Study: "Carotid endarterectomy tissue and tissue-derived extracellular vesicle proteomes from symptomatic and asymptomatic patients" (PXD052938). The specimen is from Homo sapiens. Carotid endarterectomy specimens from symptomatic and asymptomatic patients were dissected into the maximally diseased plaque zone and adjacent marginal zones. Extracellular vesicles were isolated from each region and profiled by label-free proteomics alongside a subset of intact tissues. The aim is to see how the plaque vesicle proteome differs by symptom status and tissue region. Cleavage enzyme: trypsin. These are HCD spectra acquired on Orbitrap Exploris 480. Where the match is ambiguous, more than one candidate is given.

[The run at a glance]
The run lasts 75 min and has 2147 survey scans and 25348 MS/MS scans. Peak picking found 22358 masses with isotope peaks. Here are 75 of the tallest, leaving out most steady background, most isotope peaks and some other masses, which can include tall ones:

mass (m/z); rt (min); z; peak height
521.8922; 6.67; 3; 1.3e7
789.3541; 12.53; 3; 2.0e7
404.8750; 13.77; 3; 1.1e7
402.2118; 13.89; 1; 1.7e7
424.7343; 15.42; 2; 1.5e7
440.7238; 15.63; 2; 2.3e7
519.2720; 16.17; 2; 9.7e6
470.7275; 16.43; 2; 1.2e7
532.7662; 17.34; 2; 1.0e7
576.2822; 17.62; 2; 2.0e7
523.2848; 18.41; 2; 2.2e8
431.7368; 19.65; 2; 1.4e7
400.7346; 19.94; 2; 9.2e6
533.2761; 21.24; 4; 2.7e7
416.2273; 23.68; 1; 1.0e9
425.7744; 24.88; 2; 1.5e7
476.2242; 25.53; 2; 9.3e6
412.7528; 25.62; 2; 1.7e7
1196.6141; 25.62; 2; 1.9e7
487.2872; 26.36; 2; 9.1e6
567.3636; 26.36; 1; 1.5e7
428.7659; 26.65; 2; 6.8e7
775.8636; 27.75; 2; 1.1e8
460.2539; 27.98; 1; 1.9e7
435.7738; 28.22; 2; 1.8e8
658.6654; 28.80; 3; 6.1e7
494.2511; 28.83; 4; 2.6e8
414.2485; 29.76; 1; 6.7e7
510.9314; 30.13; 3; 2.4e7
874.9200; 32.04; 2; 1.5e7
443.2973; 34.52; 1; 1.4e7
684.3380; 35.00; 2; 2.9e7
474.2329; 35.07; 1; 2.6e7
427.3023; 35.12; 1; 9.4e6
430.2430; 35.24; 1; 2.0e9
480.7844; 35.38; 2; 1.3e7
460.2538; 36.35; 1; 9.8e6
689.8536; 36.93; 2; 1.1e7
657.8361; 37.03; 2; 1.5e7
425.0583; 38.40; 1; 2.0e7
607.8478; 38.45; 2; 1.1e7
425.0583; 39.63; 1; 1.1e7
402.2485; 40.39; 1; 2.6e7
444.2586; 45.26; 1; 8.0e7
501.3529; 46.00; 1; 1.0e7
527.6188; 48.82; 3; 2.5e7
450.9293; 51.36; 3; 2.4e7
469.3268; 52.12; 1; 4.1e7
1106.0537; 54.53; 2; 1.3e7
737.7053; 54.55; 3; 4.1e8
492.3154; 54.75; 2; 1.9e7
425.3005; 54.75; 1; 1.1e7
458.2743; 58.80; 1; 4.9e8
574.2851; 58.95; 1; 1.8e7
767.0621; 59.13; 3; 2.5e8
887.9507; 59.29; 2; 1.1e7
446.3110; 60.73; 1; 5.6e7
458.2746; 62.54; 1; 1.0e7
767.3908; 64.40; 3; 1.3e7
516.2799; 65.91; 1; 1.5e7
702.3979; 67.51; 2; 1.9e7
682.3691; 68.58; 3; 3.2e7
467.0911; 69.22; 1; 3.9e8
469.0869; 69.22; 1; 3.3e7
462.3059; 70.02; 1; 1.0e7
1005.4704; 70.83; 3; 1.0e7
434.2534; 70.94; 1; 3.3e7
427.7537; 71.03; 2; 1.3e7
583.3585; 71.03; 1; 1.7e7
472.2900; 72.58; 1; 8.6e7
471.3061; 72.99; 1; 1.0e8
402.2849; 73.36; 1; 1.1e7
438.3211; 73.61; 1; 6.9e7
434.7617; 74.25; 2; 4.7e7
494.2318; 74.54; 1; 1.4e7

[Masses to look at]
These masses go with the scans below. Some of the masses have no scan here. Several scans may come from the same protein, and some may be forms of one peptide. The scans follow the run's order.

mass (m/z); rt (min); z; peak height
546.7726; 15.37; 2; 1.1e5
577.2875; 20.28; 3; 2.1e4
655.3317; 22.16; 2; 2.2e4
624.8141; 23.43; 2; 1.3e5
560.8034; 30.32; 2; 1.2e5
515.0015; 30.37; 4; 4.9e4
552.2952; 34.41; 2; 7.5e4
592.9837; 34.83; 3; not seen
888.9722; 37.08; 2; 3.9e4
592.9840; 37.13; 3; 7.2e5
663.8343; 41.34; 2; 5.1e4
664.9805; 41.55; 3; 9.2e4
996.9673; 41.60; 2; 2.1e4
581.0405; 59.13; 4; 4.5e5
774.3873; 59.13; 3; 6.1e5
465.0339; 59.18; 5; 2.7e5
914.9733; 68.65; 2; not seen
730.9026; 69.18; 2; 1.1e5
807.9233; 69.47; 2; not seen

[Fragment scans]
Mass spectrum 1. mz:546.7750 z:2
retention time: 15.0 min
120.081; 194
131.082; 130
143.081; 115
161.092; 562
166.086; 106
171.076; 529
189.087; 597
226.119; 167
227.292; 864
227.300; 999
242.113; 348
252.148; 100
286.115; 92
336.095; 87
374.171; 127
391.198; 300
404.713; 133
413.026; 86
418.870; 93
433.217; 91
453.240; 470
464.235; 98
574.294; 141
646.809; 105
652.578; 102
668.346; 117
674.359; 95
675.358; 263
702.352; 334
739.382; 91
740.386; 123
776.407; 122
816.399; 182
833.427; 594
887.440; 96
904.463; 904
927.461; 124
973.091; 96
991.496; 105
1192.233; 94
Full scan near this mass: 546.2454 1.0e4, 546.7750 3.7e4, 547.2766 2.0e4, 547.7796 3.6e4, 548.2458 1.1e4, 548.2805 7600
Possible identities:
- TSAGTRQPQF (prob. 99%)
From: Vitronectin (VTN, P04004)
Fragment matches: y1 at 166.086; y3 at 391.198; y5 at 675.358; y6 at 776.407; y7 at 833.427; y8 at 904.463; y9 at 991.496; b2 at 189.087; b6 at 574.294; b7 at 702.352; b9 at 927.461; b9++ at 464.235; y3-NH3 at 374.171; y7-NH3 at 816.399; y8-NH3 at 887.440; b2-H2O at 171.076; b3-H2O at 242.113; a2 at 161.092; a7 at 674.359; internal QP at 226.119; imm(F) at 120.081

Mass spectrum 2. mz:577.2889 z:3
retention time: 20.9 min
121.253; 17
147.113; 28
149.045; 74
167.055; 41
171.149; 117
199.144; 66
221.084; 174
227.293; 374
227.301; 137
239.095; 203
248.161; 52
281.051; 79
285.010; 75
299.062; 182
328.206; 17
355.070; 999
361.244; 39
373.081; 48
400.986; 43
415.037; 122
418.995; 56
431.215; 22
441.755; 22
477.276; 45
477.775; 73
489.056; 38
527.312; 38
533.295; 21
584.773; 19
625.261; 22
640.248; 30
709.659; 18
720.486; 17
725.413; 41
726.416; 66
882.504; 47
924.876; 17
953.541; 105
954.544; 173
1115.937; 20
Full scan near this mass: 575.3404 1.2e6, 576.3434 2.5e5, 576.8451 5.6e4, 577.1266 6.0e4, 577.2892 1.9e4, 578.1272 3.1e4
Possible identities: no reliable match

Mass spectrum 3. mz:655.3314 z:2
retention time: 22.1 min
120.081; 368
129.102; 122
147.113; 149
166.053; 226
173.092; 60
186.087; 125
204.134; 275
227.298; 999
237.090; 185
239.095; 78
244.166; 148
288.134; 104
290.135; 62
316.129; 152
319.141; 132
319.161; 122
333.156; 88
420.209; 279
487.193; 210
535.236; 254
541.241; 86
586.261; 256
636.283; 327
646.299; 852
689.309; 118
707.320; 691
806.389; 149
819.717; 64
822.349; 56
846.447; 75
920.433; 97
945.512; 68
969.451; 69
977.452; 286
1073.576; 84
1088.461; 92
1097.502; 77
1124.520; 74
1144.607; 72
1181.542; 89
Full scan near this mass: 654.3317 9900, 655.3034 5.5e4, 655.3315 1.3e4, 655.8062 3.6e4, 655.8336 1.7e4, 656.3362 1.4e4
Possible identities:
- LVQYRGEVQAM[Oxidation] (prob. 90%)
From: Apolipoprotein E (APOE, P02649)
Fragment matches: y1 at 166.053; y2 at 237.090; y7 at 806.389; y8 at 969.451; y9 at 1097.502; b7 at 846.447; b8 at 945.512; b9 at 1073.576; b10 at 1144.607; y2-CH4SO at 173.092

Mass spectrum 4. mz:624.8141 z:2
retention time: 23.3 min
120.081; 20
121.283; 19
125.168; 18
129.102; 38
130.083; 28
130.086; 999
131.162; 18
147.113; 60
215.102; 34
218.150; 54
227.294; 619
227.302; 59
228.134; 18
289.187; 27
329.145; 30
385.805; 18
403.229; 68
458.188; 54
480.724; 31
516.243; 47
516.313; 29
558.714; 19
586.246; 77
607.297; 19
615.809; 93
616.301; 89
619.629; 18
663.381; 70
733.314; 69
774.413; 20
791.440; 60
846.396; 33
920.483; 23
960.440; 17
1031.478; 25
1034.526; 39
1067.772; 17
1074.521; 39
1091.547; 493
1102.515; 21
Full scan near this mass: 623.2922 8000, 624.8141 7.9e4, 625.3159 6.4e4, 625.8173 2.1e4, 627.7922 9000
Possible identities:
- QAEQEFLANAK (prob. 75%)
- QAEEQFLANAK (prob. 10%)
- QAEQEFLNAAK (prob. 10%)
From: 18S rRNA aminocarboxypropyltransferase (TSR3, Q9UJK0), if the peptide is right
Fragment matches (top candidate): y1 at 147.113; y2 at 218.150; y4 at 403.229; y5 at 516.313; y6 at 663.381; y8 at 920.483; b3 at 329.145; b5 at 586.246; b6 at 733.314; b7 at 846.396; b9 at 1031.478; b10 at 1102.515; y1-H2O at 129.102; y1-NH3 at 130.086; y7-H2O at 774.413; a10 at 1074.521; p-H2O++ at 615.809; p-NH3++ at 616.301; internal AEQE at 458.188; imm(F) at 120.081

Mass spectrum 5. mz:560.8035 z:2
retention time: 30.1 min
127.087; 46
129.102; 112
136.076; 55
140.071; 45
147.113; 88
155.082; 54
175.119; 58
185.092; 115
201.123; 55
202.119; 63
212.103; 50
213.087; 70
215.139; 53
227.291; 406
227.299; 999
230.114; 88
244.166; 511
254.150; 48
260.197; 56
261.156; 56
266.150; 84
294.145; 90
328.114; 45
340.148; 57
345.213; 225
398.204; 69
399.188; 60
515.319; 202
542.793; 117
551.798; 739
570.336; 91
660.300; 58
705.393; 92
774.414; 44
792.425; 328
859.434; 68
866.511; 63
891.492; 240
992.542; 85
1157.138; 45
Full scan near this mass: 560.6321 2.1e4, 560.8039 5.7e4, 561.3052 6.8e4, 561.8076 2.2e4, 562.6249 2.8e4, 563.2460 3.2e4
Possible identities:
- QTVSW[Trp->Kynurenin]AVTPK (prob. 90%)
From: Alpha-2-macroglobulin (A2M, P01023)
Fragment matches: y1 at 147.113; y2 at 244.166; y3 at 345.213; y5 at 515.319; y6 at 705.393; y7 at 792.425; y8 at 891.492; y9 at 992.542; b2 at 230.114; y1-H2O at 129.102; y7-H2O at 774.414; b2-H2O at 212.103; b2-NH3 at 213.087; b4-H2O at 398.204; b4-NH3 at 399.188; b6-NH3 at 660.300; b8-H2O at 859.434; a2 at 202.119; p-H2O++ at 551.798; internal TV at 201.123

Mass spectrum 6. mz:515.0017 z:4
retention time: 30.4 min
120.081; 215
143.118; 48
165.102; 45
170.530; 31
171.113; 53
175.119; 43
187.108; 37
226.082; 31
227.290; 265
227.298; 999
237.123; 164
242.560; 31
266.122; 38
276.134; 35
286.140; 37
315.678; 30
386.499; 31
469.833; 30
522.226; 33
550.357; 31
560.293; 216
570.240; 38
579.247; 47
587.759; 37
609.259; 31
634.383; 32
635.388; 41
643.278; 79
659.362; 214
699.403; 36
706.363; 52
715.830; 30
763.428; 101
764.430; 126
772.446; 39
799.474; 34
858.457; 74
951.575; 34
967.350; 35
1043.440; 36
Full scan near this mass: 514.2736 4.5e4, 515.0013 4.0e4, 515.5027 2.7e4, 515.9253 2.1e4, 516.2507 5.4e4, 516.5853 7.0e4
Possible identities:
- FQEHTVDGENQIVFTHR (prob. 99%)
From: Tenascin (TNC, P24821)
Fragment matches: y1 at 175.119; y4 at 560.293; y5 at 659.362; y6 at 772.446; b2 at 276.134; b5 at 643.278; b9 at 1043.440; b9++ at 522.226; b10++ at 579.247; b10-H2O++ at 570.240; imm(F) at 120.081

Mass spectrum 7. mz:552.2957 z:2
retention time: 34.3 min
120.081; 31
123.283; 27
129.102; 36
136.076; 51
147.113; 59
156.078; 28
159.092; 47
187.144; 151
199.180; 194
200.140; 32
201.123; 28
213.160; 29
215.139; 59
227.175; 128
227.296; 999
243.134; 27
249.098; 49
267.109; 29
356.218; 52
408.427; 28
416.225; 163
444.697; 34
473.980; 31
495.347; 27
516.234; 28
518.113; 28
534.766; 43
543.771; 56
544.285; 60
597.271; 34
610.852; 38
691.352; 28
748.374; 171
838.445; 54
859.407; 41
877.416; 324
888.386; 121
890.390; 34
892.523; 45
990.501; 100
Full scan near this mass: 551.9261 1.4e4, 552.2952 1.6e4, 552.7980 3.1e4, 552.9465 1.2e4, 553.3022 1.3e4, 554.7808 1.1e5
Possible identities:
- ILEGFQPSGR (prob. 99%)
From: Phosphatidylinositol-glycan-specific phospholipase D (GPLD1, P80108)
Fragment matches: y4 at 416.225; y5 at 544.285; y6 at 691.352; y7 at 748.374; y8 at 877.416; y9 at 990.501; b2 at 227.175; b3 at 356.218; y8-H2O at 859.407; a2 at 199.180; imm(F) at 120.081

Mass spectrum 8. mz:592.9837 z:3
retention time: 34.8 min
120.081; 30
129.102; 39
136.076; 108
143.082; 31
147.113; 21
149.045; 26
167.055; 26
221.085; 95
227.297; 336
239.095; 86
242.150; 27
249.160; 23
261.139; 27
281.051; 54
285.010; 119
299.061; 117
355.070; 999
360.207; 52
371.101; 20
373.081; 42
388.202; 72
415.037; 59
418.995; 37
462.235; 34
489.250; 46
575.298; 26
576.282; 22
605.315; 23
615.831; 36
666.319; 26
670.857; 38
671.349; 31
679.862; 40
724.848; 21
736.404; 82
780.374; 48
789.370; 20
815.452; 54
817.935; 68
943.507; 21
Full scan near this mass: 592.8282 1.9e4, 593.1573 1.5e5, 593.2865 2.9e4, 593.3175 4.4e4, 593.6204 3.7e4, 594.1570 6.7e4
Possible identities:
- AAYLQETGKPLDETLK (prob. 90%)
From: Annexin A1 (ANXA1, P04083)
Fragment matches: y1 at 147.113; y5 at 605.315; y7 at 815.452; y11++ at 615.831; y12++ at 679.862; y13++ at 736.404; y14++ at 817.935; b2 at 143.082; y1-H2O at 129.102; y12-H2O++ at 670.857; y12-NH3++ at 671.349; imm(Y) at 136.076

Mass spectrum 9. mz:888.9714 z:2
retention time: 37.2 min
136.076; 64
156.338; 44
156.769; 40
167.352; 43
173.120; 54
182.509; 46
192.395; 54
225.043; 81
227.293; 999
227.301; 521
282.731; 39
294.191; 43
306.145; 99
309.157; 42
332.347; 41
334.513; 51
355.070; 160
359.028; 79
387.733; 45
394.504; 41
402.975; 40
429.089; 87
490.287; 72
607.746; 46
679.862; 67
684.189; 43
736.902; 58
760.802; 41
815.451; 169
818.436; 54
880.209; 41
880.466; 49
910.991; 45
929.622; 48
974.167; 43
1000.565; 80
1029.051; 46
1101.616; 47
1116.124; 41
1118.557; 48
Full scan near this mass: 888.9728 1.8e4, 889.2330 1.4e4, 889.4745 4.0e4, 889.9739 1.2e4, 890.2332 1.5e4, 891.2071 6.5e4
Possible identities:
- AAYLQETGKPLDETLK (prob. 90%)
From: Annexin A1 (ANXA1, P04083)
Fragment matches: y4 at 490.287; y7 at 815.451; y9 at 1000.565; y10 at 1101.616; y12++ at 679.862; b3 at 306.145; p-NH3++ at 880.466; imm(Y) at 136.076

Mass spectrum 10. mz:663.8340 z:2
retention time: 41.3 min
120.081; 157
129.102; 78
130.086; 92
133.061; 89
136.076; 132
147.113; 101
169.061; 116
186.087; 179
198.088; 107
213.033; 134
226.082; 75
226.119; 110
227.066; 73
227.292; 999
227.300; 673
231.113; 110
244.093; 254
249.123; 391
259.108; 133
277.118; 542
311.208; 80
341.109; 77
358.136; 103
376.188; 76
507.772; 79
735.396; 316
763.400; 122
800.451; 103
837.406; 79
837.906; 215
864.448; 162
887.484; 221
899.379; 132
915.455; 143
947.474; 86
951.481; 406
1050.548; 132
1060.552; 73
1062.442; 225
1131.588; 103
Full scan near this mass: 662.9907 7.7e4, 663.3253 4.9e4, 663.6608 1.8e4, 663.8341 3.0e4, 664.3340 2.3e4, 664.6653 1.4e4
Possible identities:
- EFVSTVM[Oxidation]EQLK (prob. 99%)
From: Integrin alpha-M (ITGAM, P11215)
Fragment matches: y1 at 147.113; y6 at 763.400; y7 at 864.448; y8 at 951.481; y9 at 1050.548; b2 at 277.118; b3 at 376.188; y1-H2O at 129.102; y1-NH3 at 130.086; y7-CH4SO at 800.451; y8-CH4SO at 887.484; b2-H2O at 259.108; a2 at 249.123; imm(F) at 120.081

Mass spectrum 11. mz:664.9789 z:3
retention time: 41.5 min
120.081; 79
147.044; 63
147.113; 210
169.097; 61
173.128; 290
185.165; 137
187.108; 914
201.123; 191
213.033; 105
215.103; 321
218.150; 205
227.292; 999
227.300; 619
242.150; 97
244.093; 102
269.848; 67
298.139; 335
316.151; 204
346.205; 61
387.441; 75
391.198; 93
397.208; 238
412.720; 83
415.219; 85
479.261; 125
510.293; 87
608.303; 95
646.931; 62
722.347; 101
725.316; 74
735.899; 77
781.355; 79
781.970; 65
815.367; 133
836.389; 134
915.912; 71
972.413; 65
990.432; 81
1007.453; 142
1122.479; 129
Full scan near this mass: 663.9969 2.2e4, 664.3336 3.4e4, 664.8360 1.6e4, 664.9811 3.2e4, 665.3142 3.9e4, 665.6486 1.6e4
Possible identities:
- DVTVLQNTDGNNNEAW[Trp->Kynurenin]AK (prob. 90%)
From: Lactotransferrin (LTF, P02788)
Fragment matches: y1 at 147.113; y2 at 218.150; y4 at 479.261; y5 at 608.303; y6 at 722.347; y7 at 836.389; y9 at 1007.453; y10 at 1122.479; b2 at 215.103; b3 at 316.151; b4 at 415.219; y2-NH3 at 201.123; y3-NH3 at 391.198; y9-NH3 at 990.432; b3-H2O at 298.139; b4-H2O at 397.208; b5-H2O at 510.293; a2 at 187.108; internal LQ at 242.150; internal NE at 244.093

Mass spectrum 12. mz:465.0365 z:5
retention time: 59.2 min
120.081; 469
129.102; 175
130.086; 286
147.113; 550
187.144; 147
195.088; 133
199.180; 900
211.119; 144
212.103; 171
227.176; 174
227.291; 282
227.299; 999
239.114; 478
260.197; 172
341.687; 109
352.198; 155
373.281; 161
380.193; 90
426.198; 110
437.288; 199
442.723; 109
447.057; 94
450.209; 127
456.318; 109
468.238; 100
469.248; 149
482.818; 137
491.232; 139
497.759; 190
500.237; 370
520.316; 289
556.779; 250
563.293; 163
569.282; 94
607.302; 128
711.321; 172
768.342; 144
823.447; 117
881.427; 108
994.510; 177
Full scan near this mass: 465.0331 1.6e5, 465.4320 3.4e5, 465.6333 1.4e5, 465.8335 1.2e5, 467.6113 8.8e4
Possible identities:
- IITHPNFNGNTLDNDIM[Oxidation]LIK with a sodium ion in place of a proton (+21.982 Da); the site is not settled (prob. 90%)
From: Trypsin (P00761, Sus scrofa), a common contaminant
Fragment matches: y1 at 147.113; y2 at 260.197; y3 at 373.281; y3++ at 187.144; y4 at 520.316; b2 at 227.176; b7 at 823.447; b8++ at 469.248; b9 at 994.510; b9++ at 497.759; y1-H2O at 129.102; y1-NH3 at 130.086; y4-CH4SO at 456.318; a2 at 199.180; internal TH-CO at 211.119; internal PN at 212.103; internal TH at 239.114; internal ITH at 352.198; internal THPN at 450.209; imm(F) at 120.081

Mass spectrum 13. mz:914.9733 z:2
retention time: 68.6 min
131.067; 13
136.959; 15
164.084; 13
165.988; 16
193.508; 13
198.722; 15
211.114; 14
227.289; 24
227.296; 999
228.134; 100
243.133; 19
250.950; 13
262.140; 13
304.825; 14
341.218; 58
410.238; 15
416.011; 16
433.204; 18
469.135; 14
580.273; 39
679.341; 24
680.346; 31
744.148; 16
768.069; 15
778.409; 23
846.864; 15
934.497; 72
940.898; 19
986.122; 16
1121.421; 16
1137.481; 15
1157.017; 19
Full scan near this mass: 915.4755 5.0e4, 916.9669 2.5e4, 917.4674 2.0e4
Possible identities:
- LNLEPDNVGVVVFGNDK (prob. 99%)
From: ATP synthase F(1) complex subunit alpha, mitochondrial (ATP5F1A, P25705)
Fragment matches: y2 at 262.140; y4 at 433.204; y5 at 580.273; y6 at 679.341; y7 at 778.409; y9 at 934.497; y13++ at 680.346; b2 at 228.134; b3 at 341.218

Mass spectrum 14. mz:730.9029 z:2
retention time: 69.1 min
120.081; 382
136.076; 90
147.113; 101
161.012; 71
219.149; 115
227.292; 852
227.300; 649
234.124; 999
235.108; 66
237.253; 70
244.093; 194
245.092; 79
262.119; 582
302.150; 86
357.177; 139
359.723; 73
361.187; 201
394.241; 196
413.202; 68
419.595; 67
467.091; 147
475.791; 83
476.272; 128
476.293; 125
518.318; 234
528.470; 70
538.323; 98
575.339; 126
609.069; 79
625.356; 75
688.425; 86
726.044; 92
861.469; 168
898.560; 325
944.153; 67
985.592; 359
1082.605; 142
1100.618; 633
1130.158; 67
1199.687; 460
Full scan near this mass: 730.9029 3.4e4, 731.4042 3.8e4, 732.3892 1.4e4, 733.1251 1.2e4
Possible identities:
- NFVDSPIIVDITK (prob. 99%)
From: Lysosomal acid glucosylceramidase (GBA1, P04062)
Fragment matches: y1 at 147.113; y4 at 476.272; y5 at 575.339; y6 at 688.425; y8 at 898.560; y9 at 985.592; y10 at 1100.618; y11 at 1199.687; b2 at 262.119; b3 at 361.187; y10-H2O at 1082.605; b2-NH3 at 245.092; a2 at 234.124; internal DSPI at 413.202; internal PIIVD at 538.323; imm(F) at 120.081

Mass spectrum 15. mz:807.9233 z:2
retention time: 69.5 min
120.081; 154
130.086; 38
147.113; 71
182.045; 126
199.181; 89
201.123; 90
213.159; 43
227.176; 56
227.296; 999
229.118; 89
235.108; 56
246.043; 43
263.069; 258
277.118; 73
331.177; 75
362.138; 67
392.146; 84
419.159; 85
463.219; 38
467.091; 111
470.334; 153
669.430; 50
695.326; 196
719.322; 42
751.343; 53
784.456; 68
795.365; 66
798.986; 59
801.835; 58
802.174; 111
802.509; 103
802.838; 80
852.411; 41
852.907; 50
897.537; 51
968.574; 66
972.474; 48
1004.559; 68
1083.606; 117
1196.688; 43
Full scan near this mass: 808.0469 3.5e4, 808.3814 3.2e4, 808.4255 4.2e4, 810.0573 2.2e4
Possible identities:
- DM[Oxidation]VGLDALDAQPLLK (prob. 99%)
From: Angiotensin-converting enzyme (ACE, P12821)
Fragment matches: y1 at 147.113; y4 at 470.334; y6 at 669.430; y7 at 784.456; y8 at 897.537; y9 at 968.574; y10 at 1083.606; y11 at 1196.688; b2 at 263.069; b3 at 362.138; b4 at 419.159; y1-NH3 at 130.086

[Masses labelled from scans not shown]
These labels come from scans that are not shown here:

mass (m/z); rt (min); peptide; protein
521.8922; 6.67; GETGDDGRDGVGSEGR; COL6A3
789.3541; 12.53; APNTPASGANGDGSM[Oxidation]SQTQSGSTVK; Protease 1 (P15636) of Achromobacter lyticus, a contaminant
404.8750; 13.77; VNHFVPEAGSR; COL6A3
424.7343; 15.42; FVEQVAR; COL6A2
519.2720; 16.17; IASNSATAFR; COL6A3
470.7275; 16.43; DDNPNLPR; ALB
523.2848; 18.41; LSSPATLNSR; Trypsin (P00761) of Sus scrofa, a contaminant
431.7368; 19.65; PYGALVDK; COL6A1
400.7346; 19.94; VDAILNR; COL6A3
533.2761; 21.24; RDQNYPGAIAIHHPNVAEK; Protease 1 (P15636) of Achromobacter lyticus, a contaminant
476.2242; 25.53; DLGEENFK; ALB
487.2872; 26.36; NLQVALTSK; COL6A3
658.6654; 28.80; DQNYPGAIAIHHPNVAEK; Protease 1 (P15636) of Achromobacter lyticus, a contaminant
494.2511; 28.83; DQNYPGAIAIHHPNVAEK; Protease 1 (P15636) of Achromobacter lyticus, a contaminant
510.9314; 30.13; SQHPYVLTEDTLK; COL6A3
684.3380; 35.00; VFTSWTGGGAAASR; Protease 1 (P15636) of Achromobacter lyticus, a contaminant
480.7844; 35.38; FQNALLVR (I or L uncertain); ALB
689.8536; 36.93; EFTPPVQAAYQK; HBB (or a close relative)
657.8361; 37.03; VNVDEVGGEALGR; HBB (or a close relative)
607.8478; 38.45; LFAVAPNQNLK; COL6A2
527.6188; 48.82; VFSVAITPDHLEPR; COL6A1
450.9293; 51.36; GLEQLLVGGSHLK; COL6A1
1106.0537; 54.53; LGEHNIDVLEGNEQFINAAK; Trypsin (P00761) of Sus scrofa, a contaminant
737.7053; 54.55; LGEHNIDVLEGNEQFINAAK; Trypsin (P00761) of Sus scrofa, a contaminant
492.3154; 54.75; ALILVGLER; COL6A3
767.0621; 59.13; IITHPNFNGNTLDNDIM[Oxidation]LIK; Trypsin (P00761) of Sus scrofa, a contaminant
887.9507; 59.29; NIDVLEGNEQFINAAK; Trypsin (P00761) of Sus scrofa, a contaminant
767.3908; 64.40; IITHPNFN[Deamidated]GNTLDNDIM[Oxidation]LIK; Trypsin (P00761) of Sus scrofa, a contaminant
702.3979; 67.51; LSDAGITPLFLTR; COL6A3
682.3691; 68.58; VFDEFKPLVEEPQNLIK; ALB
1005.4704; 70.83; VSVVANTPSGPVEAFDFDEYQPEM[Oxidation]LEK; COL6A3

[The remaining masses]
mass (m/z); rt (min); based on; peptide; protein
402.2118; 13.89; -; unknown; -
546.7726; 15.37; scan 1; TSAGTRQPQF; VTN
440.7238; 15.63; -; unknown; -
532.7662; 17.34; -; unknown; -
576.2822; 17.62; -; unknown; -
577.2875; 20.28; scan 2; unknown; -
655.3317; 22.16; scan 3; LVQYRGEVQAM[Oxidation]; APOE
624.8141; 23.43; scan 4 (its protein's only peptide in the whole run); QAEQEFLANAK (uncertain); TSR3, if the peptide is right (rests on one peptide)
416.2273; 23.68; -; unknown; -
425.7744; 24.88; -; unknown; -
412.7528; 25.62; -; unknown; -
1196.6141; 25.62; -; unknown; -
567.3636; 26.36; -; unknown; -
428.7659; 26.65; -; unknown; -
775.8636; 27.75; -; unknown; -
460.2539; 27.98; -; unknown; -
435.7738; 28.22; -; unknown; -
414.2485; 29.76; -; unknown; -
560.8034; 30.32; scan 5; QTVSW[Trp->Kynurenin]AVTPK; A2M
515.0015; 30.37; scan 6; FQEHTVDGENQIVFTHR; TNC
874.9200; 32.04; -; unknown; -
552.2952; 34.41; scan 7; ILEGFQPSGR; GPLD1
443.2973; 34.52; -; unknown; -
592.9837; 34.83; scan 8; AAYLQETGKPLDETLK; ANXA1
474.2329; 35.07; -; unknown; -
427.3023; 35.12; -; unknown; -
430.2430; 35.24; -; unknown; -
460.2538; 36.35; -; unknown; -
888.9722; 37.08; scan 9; AAYLQETGKPLDETLK; ANXA1
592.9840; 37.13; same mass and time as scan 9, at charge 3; AAYLQETGKPLDETLK; ANXA1
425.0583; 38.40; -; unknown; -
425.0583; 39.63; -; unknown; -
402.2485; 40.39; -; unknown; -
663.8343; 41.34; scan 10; EFVSTVM[Oxidation]EQLK; ITGAM
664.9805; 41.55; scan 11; DVTVLQNTDGNNNEAW[Trp->Kynurenin]AK; LTF
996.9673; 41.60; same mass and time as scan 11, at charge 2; DVTVLQNTDGNNNEAW[Trp->Kynurenin]AK; LTF
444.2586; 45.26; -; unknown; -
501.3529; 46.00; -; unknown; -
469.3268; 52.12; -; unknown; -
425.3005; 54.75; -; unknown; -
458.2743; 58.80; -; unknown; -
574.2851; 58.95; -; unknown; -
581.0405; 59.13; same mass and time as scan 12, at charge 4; IITHPNFNGNTLDNDIM[Oxidation]LIK, carrying a sodium ion in place of a proton (+21.982 Da) at an undetermined site; Trypsin (P00761) of Sus scrofa, a contaminant
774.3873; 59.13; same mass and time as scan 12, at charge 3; IITHPNFNGNTLDNDIM[Oxidation]LIK, carrying a sodium ion in place of a proton (+21.982 Da) at an undetermined site; Trypsin (P00761) of Sus scrofa, a contaminant
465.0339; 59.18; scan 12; IITHPNFNGNTLDNDIM[Oxidation]LIK + a sodium ion in place of a proton (+21.982 Da) (site open); Trypsin (P00761) of Sus scrofa, a contaminant
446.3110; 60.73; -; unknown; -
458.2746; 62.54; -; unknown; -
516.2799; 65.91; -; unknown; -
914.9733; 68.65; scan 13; LNLEPDNVGVVVFGNDK; ATP5F1A
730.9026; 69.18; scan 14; NFVDSPIIVDITK; GBA1
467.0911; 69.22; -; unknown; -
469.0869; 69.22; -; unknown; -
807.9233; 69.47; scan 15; DM[Oxidation]VGLDALDAQPLLK; ACE
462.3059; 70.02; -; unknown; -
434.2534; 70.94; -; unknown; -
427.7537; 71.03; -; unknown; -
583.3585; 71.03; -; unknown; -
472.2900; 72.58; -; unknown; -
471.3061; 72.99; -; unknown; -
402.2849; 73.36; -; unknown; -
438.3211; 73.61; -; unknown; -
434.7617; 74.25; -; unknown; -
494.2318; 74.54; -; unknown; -